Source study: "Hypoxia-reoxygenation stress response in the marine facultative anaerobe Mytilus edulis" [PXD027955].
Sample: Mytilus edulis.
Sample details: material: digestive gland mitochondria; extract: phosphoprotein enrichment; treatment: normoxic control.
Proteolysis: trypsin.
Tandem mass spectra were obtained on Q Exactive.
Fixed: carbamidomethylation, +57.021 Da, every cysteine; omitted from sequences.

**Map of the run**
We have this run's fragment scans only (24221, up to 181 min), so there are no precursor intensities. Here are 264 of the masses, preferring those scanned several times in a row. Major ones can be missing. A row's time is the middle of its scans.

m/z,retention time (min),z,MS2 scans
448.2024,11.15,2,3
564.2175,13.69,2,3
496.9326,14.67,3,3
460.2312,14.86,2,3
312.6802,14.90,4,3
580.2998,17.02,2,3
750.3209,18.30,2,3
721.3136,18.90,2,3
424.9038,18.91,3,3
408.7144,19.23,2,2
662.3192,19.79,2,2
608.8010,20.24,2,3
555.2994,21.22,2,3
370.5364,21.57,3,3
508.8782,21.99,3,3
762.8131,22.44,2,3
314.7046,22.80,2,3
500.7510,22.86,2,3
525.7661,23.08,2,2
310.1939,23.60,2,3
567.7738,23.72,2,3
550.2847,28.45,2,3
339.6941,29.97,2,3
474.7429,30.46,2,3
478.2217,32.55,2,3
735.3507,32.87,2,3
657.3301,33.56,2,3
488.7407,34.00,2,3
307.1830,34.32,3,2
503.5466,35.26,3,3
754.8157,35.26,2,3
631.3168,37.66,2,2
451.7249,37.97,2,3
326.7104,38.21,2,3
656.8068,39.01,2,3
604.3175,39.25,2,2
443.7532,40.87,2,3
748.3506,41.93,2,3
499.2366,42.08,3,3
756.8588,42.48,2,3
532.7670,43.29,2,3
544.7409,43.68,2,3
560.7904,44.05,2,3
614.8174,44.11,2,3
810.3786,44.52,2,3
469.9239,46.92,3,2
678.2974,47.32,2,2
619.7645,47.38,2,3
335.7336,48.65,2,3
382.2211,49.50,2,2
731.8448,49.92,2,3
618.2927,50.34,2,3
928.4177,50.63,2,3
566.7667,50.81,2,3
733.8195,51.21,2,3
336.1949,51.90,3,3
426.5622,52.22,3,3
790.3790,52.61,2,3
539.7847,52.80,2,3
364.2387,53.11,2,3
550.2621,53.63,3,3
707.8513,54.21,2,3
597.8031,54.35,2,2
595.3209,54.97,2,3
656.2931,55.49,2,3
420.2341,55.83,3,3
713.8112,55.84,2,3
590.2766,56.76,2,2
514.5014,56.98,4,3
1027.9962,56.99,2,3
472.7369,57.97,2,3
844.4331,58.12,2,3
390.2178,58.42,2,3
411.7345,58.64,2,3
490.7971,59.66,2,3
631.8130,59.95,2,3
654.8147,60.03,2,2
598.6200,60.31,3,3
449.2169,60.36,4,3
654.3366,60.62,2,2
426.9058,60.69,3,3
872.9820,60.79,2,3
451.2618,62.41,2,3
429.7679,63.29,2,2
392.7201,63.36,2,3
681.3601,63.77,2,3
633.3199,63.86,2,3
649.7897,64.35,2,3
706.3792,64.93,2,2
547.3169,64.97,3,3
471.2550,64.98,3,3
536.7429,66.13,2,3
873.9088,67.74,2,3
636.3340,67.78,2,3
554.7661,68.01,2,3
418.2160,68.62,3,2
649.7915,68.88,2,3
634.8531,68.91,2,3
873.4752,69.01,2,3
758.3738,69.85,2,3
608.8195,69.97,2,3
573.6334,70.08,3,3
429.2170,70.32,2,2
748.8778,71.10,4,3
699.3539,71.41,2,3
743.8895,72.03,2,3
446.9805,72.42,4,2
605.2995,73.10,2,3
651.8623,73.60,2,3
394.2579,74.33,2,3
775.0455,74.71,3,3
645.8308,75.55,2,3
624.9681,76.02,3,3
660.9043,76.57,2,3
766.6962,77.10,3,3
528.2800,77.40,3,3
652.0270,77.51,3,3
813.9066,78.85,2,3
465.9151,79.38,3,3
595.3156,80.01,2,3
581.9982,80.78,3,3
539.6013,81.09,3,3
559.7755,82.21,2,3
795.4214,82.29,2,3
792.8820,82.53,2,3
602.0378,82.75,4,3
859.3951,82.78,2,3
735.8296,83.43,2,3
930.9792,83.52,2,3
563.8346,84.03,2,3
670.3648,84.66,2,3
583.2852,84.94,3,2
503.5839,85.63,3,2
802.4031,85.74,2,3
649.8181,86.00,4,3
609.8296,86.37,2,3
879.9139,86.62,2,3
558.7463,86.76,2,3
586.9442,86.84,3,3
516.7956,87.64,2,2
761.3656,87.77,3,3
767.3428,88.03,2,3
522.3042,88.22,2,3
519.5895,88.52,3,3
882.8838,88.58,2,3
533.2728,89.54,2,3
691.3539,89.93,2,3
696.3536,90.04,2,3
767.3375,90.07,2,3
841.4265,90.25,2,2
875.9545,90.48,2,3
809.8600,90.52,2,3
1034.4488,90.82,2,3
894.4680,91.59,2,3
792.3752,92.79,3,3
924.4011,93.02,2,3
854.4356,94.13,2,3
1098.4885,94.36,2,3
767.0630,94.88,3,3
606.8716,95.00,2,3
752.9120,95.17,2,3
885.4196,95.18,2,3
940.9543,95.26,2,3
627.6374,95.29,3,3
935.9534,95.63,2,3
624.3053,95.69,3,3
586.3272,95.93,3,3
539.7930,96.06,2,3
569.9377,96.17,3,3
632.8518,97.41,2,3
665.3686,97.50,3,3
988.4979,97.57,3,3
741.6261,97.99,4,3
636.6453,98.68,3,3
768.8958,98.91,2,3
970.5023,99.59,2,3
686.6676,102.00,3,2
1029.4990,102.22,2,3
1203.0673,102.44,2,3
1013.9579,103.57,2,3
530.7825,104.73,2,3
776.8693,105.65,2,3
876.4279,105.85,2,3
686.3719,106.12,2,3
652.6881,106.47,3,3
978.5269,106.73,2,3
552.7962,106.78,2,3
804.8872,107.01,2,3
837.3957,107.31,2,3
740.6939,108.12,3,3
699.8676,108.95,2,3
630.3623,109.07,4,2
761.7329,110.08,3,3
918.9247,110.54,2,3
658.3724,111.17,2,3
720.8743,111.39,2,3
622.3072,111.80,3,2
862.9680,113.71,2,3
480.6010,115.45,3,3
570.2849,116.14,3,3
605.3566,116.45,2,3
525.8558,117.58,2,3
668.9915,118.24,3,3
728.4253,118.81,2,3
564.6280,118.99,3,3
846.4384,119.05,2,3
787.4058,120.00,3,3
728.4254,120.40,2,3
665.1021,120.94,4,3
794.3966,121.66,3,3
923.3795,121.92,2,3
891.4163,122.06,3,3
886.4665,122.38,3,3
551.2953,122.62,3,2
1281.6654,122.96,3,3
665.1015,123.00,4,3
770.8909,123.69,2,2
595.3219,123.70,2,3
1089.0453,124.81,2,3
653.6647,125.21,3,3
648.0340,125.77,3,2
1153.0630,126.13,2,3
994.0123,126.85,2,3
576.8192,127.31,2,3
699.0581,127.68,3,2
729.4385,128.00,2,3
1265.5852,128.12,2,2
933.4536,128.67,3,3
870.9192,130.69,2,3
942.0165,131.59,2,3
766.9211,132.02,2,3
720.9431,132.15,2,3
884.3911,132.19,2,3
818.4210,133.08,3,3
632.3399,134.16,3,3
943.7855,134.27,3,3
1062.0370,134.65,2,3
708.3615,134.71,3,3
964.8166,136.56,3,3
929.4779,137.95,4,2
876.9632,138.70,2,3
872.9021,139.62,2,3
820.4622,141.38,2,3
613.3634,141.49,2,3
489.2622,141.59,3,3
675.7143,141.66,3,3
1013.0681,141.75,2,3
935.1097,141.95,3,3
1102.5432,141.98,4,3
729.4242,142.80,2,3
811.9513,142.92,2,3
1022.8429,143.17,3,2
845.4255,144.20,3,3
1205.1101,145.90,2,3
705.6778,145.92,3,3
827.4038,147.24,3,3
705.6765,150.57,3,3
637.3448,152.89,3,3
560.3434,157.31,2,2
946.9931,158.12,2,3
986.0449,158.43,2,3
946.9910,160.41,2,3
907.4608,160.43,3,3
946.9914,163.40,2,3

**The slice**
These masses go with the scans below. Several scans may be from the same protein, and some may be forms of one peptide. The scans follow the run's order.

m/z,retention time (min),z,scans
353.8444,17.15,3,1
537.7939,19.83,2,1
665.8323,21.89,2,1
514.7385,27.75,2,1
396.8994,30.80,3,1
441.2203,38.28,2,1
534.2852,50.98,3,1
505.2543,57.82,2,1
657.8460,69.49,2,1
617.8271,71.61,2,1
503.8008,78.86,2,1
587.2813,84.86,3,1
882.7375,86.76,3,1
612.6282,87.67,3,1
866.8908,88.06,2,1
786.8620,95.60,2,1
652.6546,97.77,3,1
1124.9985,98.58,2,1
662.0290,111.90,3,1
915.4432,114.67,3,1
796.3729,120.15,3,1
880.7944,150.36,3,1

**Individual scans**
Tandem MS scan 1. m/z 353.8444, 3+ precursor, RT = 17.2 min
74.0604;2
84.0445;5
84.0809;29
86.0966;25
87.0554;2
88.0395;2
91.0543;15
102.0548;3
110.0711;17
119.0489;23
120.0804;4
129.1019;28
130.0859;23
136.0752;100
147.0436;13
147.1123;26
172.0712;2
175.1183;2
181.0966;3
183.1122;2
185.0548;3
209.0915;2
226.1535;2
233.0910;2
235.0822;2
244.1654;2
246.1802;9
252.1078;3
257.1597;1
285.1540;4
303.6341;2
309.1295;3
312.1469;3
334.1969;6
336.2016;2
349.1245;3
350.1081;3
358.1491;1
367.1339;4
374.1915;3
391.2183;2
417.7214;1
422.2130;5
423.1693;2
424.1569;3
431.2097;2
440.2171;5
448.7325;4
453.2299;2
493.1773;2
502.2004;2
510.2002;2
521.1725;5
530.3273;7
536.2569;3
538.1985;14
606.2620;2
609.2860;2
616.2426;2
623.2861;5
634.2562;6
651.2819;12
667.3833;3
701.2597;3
Assignments:
- y1^2+, 74.0604
- imm K-NH3, 84.0809
- imm L/I, 86.0966
- imm N, 87.0554
- imm D, 88.0395
- imm H, 110.0711
- y1-H2O, 129.1019
- y1-NH3, 130.0859
- imm Y, 136.0752
- y1, 147.1123
- int(GN), 172.0712
- y2, 246.1802
- int(NH), 252.1078
- int(GNI), 285.1540
- int(NHG), 309.1295
- y6^2+, 334.1969
- int(DNH), 367.1339
- y7^2+, 391.2183
- int(HGNI), 422.2130
- int(NHGN), 423.1693
- int(DNHG), 424.1569
- y8-NH3^2+, 440.2171
- y8^2+, 448.7325
- y5, 530.3273
- y6, 667.3833
- b6, 701.2597
Peptide matches:
1. YDNHGNIVK - 99%

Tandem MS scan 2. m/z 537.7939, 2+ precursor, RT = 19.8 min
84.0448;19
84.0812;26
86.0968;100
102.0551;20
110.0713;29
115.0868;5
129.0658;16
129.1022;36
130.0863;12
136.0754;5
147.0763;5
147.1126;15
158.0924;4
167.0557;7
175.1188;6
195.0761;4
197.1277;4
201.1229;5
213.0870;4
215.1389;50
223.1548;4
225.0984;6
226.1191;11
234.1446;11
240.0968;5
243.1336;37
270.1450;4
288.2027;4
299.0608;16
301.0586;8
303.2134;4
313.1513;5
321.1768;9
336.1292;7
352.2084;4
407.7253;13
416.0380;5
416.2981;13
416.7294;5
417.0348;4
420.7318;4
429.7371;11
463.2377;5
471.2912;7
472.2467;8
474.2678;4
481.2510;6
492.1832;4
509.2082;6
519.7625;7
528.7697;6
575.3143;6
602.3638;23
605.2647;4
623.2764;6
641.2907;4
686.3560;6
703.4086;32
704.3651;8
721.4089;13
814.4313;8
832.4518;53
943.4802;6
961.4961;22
Assignments:
- imm E-H2O, 84.0448
- imm K-NH3, 84.0812
- imm L/I, 86.0968
- imm E, 102.0551
- y1-H2O, 129.1022
- y1-NH3, 130.0863
- y1, 147.1126
- a2, 215.1389
- b2, 243.1336
- y2, 303.2134
- y6^2+, 352.2084
- y7-H2O^2+, 407.7253
- y3, 416.2981
- y7^2+, 416.7294
- y8-H2O^2+, 472.2467
- y8^2+, 481.2510
- y5, 602.3638
- y6, 703.4086
- y7, 832.4518
- y8-H2O, 943.4802
- y8, 961.4961
Peptide matches:
1. LEETGEIRK - 99%

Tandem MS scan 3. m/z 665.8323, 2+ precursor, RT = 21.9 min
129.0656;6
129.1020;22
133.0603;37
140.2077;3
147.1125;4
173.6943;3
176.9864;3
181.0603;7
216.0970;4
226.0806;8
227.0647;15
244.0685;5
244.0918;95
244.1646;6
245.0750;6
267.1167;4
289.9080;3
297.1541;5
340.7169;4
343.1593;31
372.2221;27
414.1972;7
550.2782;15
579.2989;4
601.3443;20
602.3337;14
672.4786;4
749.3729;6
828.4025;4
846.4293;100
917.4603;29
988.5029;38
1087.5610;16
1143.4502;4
Assignments:
- y1-H2O, 129.1020
- y1, 147.1125
- a2, 216.0970
- b2-H2O, 226.0806
- b2-NH3, 227.0647
- b2, 244.0918
- int(PAQ), 297.1541
- b3, 343.1593
- b4, 414.1972
- y5, 550.2782
- y7, 749.3729
- y8, 846.4293
- y9, 917.4603
- y10, 988.5029
- y11, 1087.5610
Peptide matches:
1. DQVAAPAQSNTTK - 99%

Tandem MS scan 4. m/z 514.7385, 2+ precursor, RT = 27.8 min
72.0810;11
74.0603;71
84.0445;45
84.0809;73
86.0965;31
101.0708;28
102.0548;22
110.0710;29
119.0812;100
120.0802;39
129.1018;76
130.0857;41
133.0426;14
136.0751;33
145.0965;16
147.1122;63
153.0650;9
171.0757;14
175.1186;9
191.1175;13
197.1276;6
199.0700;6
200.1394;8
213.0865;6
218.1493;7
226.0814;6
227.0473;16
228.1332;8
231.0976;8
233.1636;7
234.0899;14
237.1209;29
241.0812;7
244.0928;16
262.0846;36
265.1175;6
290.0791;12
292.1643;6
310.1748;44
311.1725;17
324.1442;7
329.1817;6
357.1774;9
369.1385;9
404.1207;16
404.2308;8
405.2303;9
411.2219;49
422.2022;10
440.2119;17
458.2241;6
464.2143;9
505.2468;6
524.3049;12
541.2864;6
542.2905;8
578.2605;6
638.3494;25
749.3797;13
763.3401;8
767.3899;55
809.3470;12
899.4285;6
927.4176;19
Assignments:
- a1, 74.0603
- imm E-H2O, 84.0445
- imm K-NH3, 84.0809
- imm L/I, 86.0965
- imm E, 102.0548
- y1-H2O, 129.1018
- y1-NH3, 130.0857
- imm C(cam), 133.0426
- imm Y, 136.0751
- y1, 147.1122
- a2, 234.0899
- b2, 262.0846
- y2-H2O, 292.1643
- y2, 310.1748
- int(NIT-H2O), 311.1725
- int(NIT), 329.1817
- int(ENI), 357.1774
- int(CEN), 404.1207
- y3, 411.2219
- int(ENIT), 458.2241
- y7^2+, 464.2143
- y4, 524.3049
- y5, 638.3494
- y6-H2O, 749.3797
- y6, 767.3899
- y7, 927.4176
Peptide matches:
1. TCENITYK - 99%

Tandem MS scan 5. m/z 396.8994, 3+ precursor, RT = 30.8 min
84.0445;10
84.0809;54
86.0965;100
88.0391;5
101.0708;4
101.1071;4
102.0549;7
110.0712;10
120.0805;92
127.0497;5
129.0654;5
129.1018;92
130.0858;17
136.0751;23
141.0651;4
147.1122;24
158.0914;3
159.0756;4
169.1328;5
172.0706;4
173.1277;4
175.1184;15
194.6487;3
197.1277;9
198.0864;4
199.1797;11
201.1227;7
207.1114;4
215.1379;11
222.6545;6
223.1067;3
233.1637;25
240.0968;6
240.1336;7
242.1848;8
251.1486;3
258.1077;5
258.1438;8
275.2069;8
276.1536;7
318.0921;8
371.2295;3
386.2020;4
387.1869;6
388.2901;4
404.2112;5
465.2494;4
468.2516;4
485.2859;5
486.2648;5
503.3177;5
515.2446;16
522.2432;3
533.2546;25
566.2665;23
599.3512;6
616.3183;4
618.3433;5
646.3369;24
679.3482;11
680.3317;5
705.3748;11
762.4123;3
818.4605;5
Assignments:
- imm E-H2O, 84.0445
- imm K-NH3, 84.0809
- imm L/I, 86.0965
- imm D, 88.0391
- imm K, 101.1071
- imm E, 102.0549
- y1-H2O, 129.1018
- y1-NH3, 130.0858
- y1, 147.1122
- y3^2+, 194.6487
- b2, 242.1848
- y2, 275.2069
- int(SDD), 318.0921
- b3, 371.2295
- y3, 388.2901
- y8-H2O^2+, 465.2494
- y4, 503.3177
- y5, 618.3433
- y6, 705.3748
- y7, 818.4605
Peptide matches:
1. LKELSDDLKK - 99%

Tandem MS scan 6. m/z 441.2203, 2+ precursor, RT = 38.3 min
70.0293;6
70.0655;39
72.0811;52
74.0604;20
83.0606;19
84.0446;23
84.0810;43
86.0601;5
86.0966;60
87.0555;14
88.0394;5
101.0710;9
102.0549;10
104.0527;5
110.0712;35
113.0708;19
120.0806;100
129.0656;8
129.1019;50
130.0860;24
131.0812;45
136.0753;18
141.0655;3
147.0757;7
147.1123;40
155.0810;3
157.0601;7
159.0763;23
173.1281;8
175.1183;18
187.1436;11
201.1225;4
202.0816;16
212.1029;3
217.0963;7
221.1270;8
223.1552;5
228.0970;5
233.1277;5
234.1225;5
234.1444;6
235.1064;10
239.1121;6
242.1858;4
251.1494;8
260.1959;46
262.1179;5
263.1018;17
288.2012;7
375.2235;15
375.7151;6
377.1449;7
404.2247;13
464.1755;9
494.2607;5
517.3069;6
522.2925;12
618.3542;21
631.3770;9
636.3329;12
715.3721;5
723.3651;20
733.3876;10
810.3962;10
Assignments:
- imm K-NH3, 84.0810
- imm L/I, 86.0966
- imm N, 87.0555
- imm D, 88.0394
- imm F, 120.0806
- y1-H2O, 129.1019
- y1-NH3, 130.0860
- a2, 131.0812
- b2-H2O, 141.0655
- y1, 147.1123
- b2, 159.0763
- b3-H2O, 228.0970
- y2-H2O, 242.1858
- y2, 260.1959
- y3, 375.2235
- int(NFD), 377.1449
- int(SNFD), 464.1755
- y4, 522.2925
- y5, 636.3329
- y6, 723.3651
- y7, 810.3962
Peptide matches:
1. ASSNFDLK - 99%

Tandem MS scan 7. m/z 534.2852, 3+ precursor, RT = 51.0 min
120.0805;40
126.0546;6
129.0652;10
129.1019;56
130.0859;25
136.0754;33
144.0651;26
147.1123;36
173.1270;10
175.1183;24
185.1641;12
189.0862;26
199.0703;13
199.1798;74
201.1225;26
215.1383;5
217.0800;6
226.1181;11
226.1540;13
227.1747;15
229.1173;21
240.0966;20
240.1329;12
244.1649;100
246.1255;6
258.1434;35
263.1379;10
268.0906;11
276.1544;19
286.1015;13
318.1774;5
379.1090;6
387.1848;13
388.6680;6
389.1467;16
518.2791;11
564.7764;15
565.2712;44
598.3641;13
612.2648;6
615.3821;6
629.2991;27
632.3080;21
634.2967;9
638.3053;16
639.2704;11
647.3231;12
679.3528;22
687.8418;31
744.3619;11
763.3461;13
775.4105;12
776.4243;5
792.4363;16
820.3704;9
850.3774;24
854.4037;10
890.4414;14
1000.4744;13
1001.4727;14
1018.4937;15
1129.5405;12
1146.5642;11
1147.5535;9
Assignments:
- y1-H2O, 129.1019
- y1-NH3, 130.0859
- y1, 147.1123
- a2, 199.1798
- b2, 227.1747
- y2-H2O, 258.1434
- y2, 276.1544
- y3-H2O, 387.1848
- y4, 518.2791
- y9-H2O^2+, 564.7764
- y9-NH3^2+, 565.2712
- y10-H2O^2+, 629.2991
- y10^2+, 638.3053
- y5, 647.3231
- y11^2+, 687.8418
- y6, 775.4105
- y7, 890.4414
- y8-NH3, 1001.4727
- y8, 1018.4937
- y9-NH3, 1129.5405
- y9, 1146.5642
Peptide matches:
1. LIVEQQDKELEEK - 99%

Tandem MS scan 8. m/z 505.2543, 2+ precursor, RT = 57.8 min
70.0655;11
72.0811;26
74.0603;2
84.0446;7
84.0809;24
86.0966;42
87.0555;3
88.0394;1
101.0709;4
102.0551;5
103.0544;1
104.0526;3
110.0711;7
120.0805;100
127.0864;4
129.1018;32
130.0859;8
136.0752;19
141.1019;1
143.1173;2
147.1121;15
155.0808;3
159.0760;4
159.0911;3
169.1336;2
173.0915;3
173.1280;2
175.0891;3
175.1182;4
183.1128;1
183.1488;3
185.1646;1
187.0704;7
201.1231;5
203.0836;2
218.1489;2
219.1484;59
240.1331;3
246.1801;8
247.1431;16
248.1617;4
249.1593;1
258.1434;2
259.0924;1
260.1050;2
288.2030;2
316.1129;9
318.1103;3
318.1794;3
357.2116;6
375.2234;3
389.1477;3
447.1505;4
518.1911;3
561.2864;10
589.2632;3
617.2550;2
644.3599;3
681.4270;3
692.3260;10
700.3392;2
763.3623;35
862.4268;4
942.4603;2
Assignments:
- imm V, 72.0811
- imm E-H2O, 84.0446
- imm K-NH3, 84.0809
- imm E, 102.0551
- imm M, 104.0526
- imm F, 120.0805
- y1-H2O, 129.1018
- y1-NH3, 130.0859
- y1, 147.1121
- int(GE-CO), 159.0760
- int(AM-CO), 175.0891
- int(GE), 187.0704
- int(AM), 203.0836
- a2, 219.1484
- y2, 246.1801
- b2, 247.1431
- int(EE), 259.0924
- int(AMG), 260.1050
- int(GEE), 316.1129
- int(MGE), 318.1103
- b3, 318.1794
- y3-H2O, 357.2116
- y3, 375.2234
- int(AMGE), 389.1477
- int(MGEE), 447.1505
- y5, 561.2864
- y6, 692.3260
- y7, 763.3623
- y8, 862.4268
Peptide matches:
1. FVAMGEEVK - 99%

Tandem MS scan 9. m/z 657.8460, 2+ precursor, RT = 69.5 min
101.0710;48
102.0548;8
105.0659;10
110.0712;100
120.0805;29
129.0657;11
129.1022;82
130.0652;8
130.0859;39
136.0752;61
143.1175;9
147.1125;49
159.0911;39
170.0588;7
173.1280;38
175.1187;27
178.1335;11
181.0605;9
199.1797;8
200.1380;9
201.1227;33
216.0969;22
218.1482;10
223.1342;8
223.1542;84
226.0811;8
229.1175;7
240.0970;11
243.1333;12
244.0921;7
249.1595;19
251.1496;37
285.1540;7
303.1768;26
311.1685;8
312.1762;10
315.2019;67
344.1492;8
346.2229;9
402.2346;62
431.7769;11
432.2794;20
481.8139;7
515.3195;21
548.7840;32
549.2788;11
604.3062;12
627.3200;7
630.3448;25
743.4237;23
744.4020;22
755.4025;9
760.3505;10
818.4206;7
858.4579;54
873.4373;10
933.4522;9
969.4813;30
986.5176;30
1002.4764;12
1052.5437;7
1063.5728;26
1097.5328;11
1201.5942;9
Assignments:
- imm Q, 101.0710
- y1-H2O, 129.1022
- y1-NH3, 130.0859
- y1, 147.1125
- a2, 173.1280
- y2-H2O, 200.1380
- b2, 201.1227
- y2, 218.1482
- b3-H2O, 311.1685
- y3, 315.2019
- y4, 402.2346
- y5, 515.3195
- y10-H2O^2+, 548.7840
- y10-NH3^2+, 549.2788
- y6, 630.3448
- y7, 743.4237
- y8, 858.4579
- y9-NH3, 969.4813
- y9, 986.5176
- b10, 1097.5328
- y11, 1201.5942
Peptide matches:
1. LSQQDLDISPAK - 99%

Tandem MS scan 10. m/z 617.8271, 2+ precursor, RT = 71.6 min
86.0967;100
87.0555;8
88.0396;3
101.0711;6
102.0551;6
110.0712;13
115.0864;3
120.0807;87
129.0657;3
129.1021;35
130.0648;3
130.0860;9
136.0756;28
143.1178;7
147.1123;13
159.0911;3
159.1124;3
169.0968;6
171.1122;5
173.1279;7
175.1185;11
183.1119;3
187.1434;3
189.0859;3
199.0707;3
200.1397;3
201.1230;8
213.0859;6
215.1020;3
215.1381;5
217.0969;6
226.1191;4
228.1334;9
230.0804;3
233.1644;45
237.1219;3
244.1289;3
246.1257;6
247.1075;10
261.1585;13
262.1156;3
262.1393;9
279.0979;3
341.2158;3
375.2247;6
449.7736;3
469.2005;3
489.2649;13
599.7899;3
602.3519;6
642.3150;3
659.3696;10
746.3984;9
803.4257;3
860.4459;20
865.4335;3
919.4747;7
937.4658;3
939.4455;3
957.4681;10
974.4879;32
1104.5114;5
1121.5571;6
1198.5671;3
Assignments:
- imm L/I, 86.0967
- imm N, 87.0555
- imm D, 88.0396
- imm F, 120.0807
- y1-H2O, 129.1021
- y1-NH3, 130.0860
- int(GL-CO), 143.1178
- y1, 147.1123
- int(GL), 171.1122
- int(LN-CO), 200.1397
- int(LN), 228.1334
- a2, 233.1644
- y2-H2O, 244.1289
- b2, 261.1585
- int(FN), 262.1156
- y2, 262.1393
- int(LNL), 341.2158
- y3, 375.2247
- y4, 489.2649
- y5, 602.3519
- y6, 659.3696
- y7, 746.3984
- y8, 803.4257
- y9, 860.4459
- y10-NH3, 957.4681
- y10, 974.4879
- y11, 1121.5571
Peptide matches:
1. IFNGGSGLNLDK - 99%

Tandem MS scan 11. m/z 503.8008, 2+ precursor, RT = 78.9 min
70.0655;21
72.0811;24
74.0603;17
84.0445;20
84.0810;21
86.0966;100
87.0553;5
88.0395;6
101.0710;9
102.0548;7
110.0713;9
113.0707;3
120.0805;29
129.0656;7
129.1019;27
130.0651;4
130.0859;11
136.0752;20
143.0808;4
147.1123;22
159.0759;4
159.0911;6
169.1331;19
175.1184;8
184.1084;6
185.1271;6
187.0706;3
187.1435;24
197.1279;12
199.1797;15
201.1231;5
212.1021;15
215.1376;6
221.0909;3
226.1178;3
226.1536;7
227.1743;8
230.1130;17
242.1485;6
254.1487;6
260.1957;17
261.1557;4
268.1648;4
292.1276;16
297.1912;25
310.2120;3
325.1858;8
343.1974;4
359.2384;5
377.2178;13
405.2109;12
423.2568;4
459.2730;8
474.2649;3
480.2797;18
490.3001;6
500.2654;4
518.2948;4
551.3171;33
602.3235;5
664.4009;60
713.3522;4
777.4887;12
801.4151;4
Assignments:
- imm T, 74.0603
- imm K-NH3, 84.0810
- imm L/I, 86.0966
- a2, 101.0710
- b2, 129.0656
- y1-H2O, 129.1019
- y1-NH3, 130.0859
- imm Y, 136.0752
- y1, 147.1123
- int(GT), 159.0759
- int(LA), 185.1271
- int(TI-CO), 187.1435
- int(TI-H2O), 197.1279
- int(IL-CO), 199.1797
- b3-H2O, 212.1021
- int(TI), 215.1376
- int(GY), 221.0909
- int(IL), 227.1743
- b3, 230.1130
- int(LAG), 242.1485
- y2, 260.1957
- int(AGY), 292.1276
- b4-H2O, 325.1858
- b4, 343.1974
- int(LAGY), 405.2109
- y3, 423.2568
- y9-H2O^2+, 459.2730
- y4, 480.2797
- y5, 551.3171
- y6, 664.4009
- y7, 777.4887
Peptide matches:
1. AGTILAGYLK - 99%

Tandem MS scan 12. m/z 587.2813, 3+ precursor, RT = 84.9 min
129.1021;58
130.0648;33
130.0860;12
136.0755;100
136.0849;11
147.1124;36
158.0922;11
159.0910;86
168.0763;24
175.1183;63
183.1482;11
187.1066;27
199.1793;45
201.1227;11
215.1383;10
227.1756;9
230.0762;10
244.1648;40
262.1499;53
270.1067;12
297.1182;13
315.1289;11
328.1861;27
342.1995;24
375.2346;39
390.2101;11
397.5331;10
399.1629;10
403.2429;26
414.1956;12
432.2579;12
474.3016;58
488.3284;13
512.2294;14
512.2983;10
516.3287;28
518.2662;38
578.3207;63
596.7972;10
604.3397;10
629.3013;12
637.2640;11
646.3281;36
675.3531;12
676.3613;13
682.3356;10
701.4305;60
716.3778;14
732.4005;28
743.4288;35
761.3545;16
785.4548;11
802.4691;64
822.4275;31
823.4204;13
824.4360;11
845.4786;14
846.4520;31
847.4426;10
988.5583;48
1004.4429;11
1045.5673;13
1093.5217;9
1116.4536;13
Assignments:
- y1-NH3, 158.0922
- imm W, 159.0910
- y1, 175.1183
- a2, 199.1793
- b2, 227.1756
- y2, 262.1499
- int(IDV), 328.1861
- b3, 342.1995
- y3, 390.2101
- y4, 518.2662
- y5-NH3, 629.3013
- y5, 646.3281
- y6, 761.3545
- y8, 1004.4429
- y9-NH3, 1116.4536
Peptide matches:
1. IIDVWEENDQQQSR - 99%

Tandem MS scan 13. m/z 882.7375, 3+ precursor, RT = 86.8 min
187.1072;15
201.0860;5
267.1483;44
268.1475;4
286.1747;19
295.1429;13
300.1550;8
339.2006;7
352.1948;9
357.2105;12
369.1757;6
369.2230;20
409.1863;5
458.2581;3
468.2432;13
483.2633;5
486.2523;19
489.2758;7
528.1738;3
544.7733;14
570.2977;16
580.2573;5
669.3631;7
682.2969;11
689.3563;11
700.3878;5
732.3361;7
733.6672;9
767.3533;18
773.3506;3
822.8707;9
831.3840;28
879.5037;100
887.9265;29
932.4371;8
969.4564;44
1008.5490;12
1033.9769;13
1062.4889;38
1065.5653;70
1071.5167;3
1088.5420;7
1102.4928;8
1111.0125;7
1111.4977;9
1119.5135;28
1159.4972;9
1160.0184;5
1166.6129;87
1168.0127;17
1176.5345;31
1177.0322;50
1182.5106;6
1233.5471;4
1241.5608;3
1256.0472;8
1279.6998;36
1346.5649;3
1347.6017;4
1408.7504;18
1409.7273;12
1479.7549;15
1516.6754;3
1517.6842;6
Assignments:
- a2, 267.1483
- b2, 295.1429
- b3, 409.1863
- y4, 489.2758
- y9^2+, 544.7733
- y11^2+, 682.2969
- y6, 689.3563
- y13^2+, 767.3533
- y14-NH3^2+, 822.8707
- y14^2+, 831.3840
- y15^2+, 887.9265
- y8, 932.4371
- y16^2+, 969.4564
- y17^2+, 1033.9769
- y18^2+, 1062.4889
- y9-NH3, 1071.5167
- y9, 1088.5420
- y19^2+, 1119.5135
- y20-NH3^2+, 1168.0127
- y20^2+, 1176.5345
- y20^2+ isotope, 1177.0322
- y21-NH3^2+, 1241.5608
- y11-NH3, 1346.5649
- y13-NH3, 1516.6754
- y13-NH3 isotope, 1517.6842
Peptide matches:
1. FFNNGEYIQAVCDRNEAENISR - 99%

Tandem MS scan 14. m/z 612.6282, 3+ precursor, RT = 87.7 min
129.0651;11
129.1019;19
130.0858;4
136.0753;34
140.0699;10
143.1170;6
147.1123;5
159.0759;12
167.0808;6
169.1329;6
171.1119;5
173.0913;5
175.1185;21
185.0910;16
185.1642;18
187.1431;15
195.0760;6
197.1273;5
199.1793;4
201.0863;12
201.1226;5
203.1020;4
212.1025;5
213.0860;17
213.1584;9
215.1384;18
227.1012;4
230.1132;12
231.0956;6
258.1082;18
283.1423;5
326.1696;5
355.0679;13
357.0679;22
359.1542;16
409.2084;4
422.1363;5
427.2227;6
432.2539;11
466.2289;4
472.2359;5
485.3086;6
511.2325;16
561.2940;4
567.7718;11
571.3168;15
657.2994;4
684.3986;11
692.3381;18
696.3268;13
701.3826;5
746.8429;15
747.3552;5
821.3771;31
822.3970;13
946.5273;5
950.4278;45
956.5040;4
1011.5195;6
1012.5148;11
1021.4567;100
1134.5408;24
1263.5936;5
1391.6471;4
Assignments:
- int(GA), 129.0651
- int(TG), 159.0759
- int(AE-CO), 173.0913
- y1, 175.1185
- int(TI-CO), 187.1431
- int(TI-H2O), 197.1273
- int(AE), 201.0863
- a2, 203.1020
- int(TGA-H2O), 212.1025
- b2-H2O, 213.0860
- int(TI), 215.1384
- int(TGA), 230.1132
- b2, 231.0956
- int(GAE), 258.1082
- b3-H2O, 326.1696
- int(TGAE), 359.1542
- b4-H2O, 427.2227
- y3, 432.2539
- y8^2+, 511.2325
- y4, 561.2940
- y9^2+, 567.7718
- y5, 692.3381
- y12^2+, 696.3268
- y13^2+, 746.8429
- y6, 821.3771
- y7, 950.4278
- y8, 1021.4567
- y9, 1134.5408
- y10, 1263.5936
- y12, 1391.6471
Peptide matches:
1. ETITGAEIAEEMEKER - 99%

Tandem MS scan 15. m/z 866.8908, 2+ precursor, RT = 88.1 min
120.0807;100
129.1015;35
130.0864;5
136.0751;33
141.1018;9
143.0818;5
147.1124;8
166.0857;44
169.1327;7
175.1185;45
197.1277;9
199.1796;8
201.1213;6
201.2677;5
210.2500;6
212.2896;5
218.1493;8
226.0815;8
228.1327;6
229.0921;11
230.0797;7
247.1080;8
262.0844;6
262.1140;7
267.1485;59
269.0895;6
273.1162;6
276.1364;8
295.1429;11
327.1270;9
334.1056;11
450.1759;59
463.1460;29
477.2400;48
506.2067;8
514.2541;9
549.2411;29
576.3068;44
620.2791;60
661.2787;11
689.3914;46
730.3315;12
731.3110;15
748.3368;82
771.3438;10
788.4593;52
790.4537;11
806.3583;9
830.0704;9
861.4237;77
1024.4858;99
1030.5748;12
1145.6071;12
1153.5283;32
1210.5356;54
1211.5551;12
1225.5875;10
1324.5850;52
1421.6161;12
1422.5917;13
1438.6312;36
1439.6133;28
Assignments:
- imm F, 120.0807
- imm Y, 136.0751
- y1, 175.1185
- int(NN), 229.0921
- a2, 267.1485
- y2-NH3, 273.1162
- b2, 295.1429
- y3, 450.1759
- b4-NH3, 506.2067
- y4, 549.2411
- y5, 620.2791
- y6-H2O, 730.3315
- y6-NH3, 731.3110
- y6, 748.3368
- y7, 861.4237
- y8, 1024.4858
- y9, 1153.5283
- y10, 1210.5356
- y11, 1324.5850
- y12-NH3, 1421.6161
- y12, 1438.6312
Peptide matches:
1. FFNNGEYIQAVCDR - 99%

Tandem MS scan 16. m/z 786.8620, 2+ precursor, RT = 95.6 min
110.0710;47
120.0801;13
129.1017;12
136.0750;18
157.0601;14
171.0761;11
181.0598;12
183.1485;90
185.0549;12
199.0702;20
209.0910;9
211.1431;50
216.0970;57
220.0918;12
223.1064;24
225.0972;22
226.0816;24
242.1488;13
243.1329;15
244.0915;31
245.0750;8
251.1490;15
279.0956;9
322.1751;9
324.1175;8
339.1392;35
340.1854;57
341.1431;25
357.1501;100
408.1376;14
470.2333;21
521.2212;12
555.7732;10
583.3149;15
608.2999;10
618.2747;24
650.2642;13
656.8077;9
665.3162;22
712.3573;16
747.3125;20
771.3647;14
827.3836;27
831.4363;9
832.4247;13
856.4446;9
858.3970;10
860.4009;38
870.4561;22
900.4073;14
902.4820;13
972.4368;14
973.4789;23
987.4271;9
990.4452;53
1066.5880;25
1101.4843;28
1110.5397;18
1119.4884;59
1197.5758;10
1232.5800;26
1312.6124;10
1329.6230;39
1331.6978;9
Assignments:
- imm H, 110.0710
- imm Y, 136.0750
- int(PL-CO), 183.1485
- int(PL), 211.1431
- a2, 216.0970
- y2, 220.0918
- int(HS), 225.0972
- b2-H2O, 226.0816
- int(LE), 243.1329
- b2, 244.0915
- int(DE), 245.0750
- int(IH), 251.1490
- int(YD), 279.0956
- int(EPL-H2O), 322.1751
- b3-NH3, 324.1175
- y3-H2O, 339.1392
- int(EPL), 340.1854
- b3, 341.1431
- y3, 357.1501
- int(EYD), 408.1376
- y4, 470.2333
- int(LEYD), 521.2212
- y5, 583.3149
- int(PLEYD), 618.2747
- y11-NH3^2+, 656.8077
- y11^2+, 665.3162
- y6, 712.3573
- int(PLEYDE), 747.3125
- y7, 827.3836
- y8-H2O, 972.4368
- y8, 990.4452
- y9-H2O, 1101.4843
- y9, 1119.4884
- y10, 1232.5800
- y11, 1329.6230
Peptide matches:
1. NEPLEYDELIHSN - 99%

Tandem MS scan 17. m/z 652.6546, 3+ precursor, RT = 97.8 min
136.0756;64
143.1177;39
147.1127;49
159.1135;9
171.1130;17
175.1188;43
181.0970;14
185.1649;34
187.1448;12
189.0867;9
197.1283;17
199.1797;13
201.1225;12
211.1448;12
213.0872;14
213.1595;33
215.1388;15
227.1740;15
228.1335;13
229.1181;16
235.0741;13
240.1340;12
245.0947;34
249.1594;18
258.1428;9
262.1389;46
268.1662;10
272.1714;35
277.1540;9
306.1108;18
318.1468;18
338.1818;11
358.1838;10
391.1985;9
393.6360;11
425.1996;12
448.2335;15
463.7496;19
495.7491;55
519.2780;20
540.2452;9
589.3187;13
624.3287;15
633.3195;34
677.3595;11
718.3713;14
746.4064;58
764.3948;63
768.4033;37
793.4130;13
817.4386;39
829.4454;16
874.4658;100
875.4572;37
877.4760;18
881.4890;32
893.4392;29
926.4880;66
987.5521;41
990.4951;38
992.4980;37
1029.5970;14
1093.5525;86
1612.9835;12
Assignments:
- a2, 143.1177
- y1, 147.1127
- b2, 171.1130
- b3-H2O, 240.1340
- b3, 258.1428
- y2, 262.1389
- int(SM(ox)A), 306.1108
- y4, 448.2335
- y9-CH4SO^2+, 463.7496
- y9^2+, 495.7491
- y5, 519.2780
- y6, 633.3195
- y7, 746.4064
- y8-CH4SO, 829.4454
- y8, 893.4392
- y9-CH4SO, 926.4880
- y9, 990.4951
Peptide matches:
1. AVSM(ox)ALTEFPM(ox)LNASVDK - 99%

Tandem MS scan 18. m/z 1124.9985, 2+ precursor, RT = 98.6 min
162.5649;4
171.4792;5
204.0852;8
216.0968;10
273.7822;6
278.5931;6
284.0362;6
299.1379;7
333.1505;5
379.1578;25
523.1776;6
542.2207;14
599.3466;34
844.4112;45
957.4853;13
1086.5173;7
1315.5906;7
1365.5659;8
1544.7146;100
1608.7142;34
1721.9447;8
Assignments:
- b2, 216.0968
- b3, 379.1578
- b4, 542.2207
- y7, 844.4112
- y8, 957.4853
- y13-CH4SO, 1544.7146
- y13, 1608.7142
Peptide matches:
1. NTYYVPM(ox)YDEIPENISER - 90%

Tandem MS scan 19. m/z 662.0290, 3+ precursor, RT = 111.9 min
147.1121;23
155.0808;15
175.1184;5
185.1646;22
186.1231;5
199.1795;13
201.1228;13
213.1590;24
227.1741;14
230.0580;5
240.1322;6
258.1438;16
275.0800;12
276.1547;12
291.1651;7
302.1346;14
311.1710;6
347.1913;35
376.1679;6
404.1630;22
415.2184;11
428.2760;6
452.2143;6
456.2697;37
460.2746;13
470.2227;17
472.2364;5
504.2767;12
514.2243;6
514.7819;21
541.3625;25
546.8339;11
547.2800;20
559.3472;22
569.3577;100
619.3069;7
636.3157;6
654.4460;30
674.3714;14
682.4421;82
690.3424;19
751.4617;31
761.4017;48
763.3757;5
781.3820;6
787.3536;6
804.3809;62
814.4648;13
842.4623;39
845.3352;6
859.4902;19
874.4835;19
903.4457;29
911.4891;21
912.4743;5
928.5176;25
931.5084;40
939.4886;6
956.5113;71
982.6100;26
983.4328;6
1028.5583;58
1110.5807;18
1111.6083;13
Assignments:
- y1, 147.1121
- int(PG), 155.0808
- int(VI-CO), 185.1646
- int(LL-CO), 199.1795
- int(LS), 201.1228
- int(VI), 213.1590
- int(LL), 227.1741
- y2-H2O, 258.1438
- int(CN), 275.0800
- y2, 276.1547
- int(SDV), 302.1346
- y3, 347.1913
- int(LSDV), 415.2184
- a3, 428.2760
- b3, 456.2697
- y4, 460.2746
- int(PGLSD), 470.2227
- y10^2+, 514.7819
- a4, 541.3625
- b9-NH3^2+, 547.2800
- y5, 559.3472
- b4, 569.3577
- a5, 654.4460
- y6, 674.3714
- b5, 682.4421
- y7, 761.4017
- b6, 842.4623
- y8, 874.4835
- a7, 928.5176
- y9, 931.5084
- b7-NH3, 939.4886
- b7, 956.5113
- y10, 1028.5583
- b9, 1110.5807
Peptide matches:
1. RWLLLCNPGLSDVIAEK - 99%

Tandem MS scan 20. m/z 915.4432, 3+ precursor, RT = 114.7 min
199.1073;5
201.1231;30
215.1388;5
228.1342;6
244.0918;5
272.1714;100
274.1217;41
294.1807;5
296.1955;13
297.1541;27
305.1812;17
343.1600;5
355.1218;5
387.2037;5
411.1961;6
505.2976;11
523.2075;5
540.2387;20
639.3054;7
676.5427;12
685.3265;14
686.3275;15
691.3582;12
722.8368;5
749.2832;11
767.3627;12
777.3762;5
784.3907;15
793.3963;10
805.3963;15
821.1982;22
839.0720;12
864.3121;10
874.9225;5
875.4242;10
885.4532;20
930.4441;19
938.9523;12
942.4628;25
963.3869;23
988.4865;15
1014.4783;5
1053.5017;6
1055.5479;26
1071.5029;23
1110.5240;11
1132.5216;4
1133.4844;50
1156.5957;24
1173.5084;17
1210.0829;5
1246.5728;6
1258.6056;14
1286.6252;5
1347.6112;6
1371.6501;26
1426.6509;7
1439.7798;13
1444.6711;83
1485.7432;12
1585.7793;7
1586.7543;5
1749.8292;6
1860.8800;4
Assignments: -
Peptide matches: unidentified

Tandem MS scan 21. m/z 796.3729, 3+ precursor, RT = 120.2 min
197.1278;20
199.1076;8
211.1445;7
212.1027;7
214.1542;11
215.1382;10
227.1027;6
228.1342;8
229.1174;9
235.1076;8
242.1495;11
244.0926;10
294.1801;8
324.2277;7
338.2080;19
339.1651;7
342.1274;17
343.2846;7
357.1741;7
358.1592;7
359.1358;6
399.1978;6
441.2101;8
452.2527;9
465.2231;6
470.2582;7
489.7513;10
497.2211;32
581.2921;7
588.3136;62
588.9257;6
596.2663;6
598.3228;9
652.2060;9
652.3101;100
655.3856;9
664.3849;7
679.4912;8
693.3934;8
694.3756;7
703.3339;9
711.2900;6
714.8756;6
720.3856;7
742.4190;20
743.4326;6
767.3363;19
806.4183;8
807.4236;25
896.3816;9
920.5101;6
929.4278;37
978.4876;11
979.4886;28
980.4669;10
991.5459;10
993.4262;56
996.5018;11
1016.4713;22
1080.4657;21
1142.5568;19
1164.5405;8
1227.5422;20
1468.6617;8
Assignments:
- int(PE-CO), 199.1076
- int(PN), 212.1027
- a2, 214.1542
- int(PE), 227.1027
- int(IN), 228.1342
- int(LD), 229.1174
- int(FS), 235.1076
- b2, 242.1495
- int(DQ), 244.0926
- y2, 294.1801
- b3-NH3, 338.2080
- int(PED), 342.1274
- int(LDQ), 357.1741
- int(PNM(ox)), 359.1358
- int(INNG), 399.1978
- y3, 441.2101
- b4-H2O, 452.2527
- y8-CH4SO^2+, 465.2231
- b4, 470.2582
- y8^2+, 497.2211
- b5-NH3, 581.2921
- y5-CH4SO, 588.3136
- b5, 598.3228
- y5, 652.3101
- b6-H2O, 693.3934
- b6-NH3, 694.3756
- y6-CH4SO, 703.3339
- y6, 767.3363
- b7-H2O, 807.4236
- y7, 896.3816
- y8-CH4SO, 929.4278
- b9-H2O, 978.4876
- b9-NH3, 979.4886
- y8, 993.4262
- b9, 996.5018
- y9-CH4SO, 1016.4713
- y9, 1080.4657
- b10-NH3, 1142.5568
- y10, 1227.5422
Peptide matches:
1. QLLDQINNGYFSPEDPNM(ox)FK via the M+1 peak - 90%
2. QLLDQINN(deam)GYFSPEDPNM(ox)FK - 5%
Either deamidation, or the instrument picked a heavier isotope.

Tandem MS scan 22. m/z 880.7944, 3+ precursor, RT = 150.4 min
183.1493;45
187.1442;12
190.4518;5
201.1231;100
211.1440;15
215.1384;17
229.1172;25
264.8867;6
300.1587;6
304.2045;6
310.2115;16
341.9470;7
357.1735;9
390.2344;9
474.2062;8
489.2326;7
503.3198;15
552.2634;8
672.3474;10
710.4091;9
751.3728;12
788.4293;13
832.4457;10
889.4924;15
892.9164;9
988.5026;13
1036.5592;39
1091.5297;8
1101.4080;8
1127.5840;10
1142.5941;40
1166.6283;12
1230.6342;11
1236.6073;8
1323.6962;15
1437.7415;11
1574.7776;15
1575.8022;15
Assignments:
- int(PI-CO), 183.1493
- a2, 201.1231
- int(PI), 211.1440
- b2, 229.1172
- int(PIV), 310.2115
- b3, 357.1735
- y4, 390.2344
- y5, 503.3198
- y9, 889.4924
- y10, 1036.5592
- y21^2+, 1142.5941
- y12, 1323.6962
- y13, 1437.7415
- y14, 1574.7776
Peptide matches:
1. DLQPIVSAIEHNTWFTGLDLSGVK - 90%

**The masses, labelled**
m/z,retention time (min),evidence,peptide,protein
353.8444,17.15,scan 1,YDNHGNIVK,Dihydrolipoamide acetyltransferase component of pyruvate dehydrogenase complex (A0A8S3TA35)
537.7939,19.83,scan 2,LEETGEIRK,Large ribosomal subunit protein bL9m (A0A8S3RXI4)
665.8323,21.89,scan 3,DQVAAPAQSNTTK,LRRC16 (A0A8S3SGV3)
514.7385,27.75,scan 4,TCENITYK,Dihydrolipoamide acetyltransferase component of pyruvate dehydrogenase complex (A0A8S3TA35)
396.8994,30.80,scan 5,LKELSDDLKK,LRRC16 (A0A8S3SGV3)
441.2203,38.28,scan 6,ASSNFDLK,"Alpha-1,4 glucan phosphorylase (A0A8S3PZL0)"
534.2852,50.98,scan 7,LIVEQQDKELEEK,Large ribosomal subunit protein uL11m (A0A8S3QS15)
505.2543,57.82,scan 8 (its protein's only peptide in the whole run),FVAMGEEVK,Translocation protein SEC62 (A0A8S3U0C8) (rests on one peptide)
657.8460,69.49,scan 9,LSQQDLDISPAK,LACTB2 (A0A8S3U0L6)
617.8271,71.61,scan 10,IFNGGSGLNLDK,inx
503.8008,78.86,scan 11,AGTILAGYLK,Sodium/glucose cotransporter 4 (A0A8S3QBX6)
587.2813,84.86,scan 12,IIDVWEENDQQQSR,Uncharacterized protein (A0A8S3Q444)
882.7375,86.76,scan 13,FFNNGEYIQAVCDRNEAENISR,"Alpha-1,4 glucan phosphorylase (A0A8S3PZL0)"
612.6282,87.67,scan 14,ETITGAEIAEEMEKER,ASAP (A0A8S3UPQ2)
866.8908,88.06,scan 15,FFNNGEYIQAVCDR,"Alpha-1,4 glucan phosphorylase (A0A8S3PZL0)"
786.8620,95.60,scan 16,NEPLEYDELIHSN,Large ribosomal subunit protein bL9m (A0A8S3RXI4)
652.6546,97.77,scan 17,AVSM(ox)ALTEFPM(ox)LNASVDK,Dihydrolipoamide acetyltransferase component of pyruvate dehydrogenase complex (A0A8S3TA35)
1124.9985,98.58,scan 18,NTYYVPM(ox)YDEIPENISER,inx
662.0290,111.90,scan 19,RWLLLCNPGLSDVIAEK,"Alpha-1,4 glucan phosphorylase (A0A8S3PZL0)"
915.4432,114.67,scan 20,unknown,-
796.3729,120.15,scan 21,QLLDQINNGYFSPEDPNM(ox)FK via the M+1 peak,"Alpha-1,4 glucan phosphorylase (A0A8S3PZL0)"
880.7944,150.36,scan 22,DLQPIVSAIEHNTWFTGLDLSGVK,LRRC16 (A0A8S3SGV3)

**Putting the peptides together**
- Scans 1, 4 and 17: 3 peptides of Dihydrolipoamide acetyltransferase component of pyruvate dehydrogenase complex (MEDL_43426, A0A8S3TA35). These scans cover residues 325-350 and 443-451 of its 493 residues.
- Scans 2 and 16: 2 peptides of Large ribosomal subunit protein bL9m (MEDL_27587, A0A8S3RXI4). These scans cover residues 125-133 and 241-253 of its 253 residues.
- Scans 3, 5 and 22: 3 peptides of LRRC16 (MEDL_34273, A0A8S3SGV3). These scans cover residues 148-171, 694-703 and 976-988 of its 1363 residues.
- Scans 6, 13, 15, 19 and 21: 5 peptides of Alpha-1,4 glucan phosphorylase (MEDL_3812, A0A8S3PZL0). These scans cover residues 229-258, 481-497 and 731-750 of its 844 residues.
- Scans 10 and 18: 2 peptides of Innexin (inx, A0A8S3PUB8). These scans cover residues 341-358 and 389-400 of its 605 residues.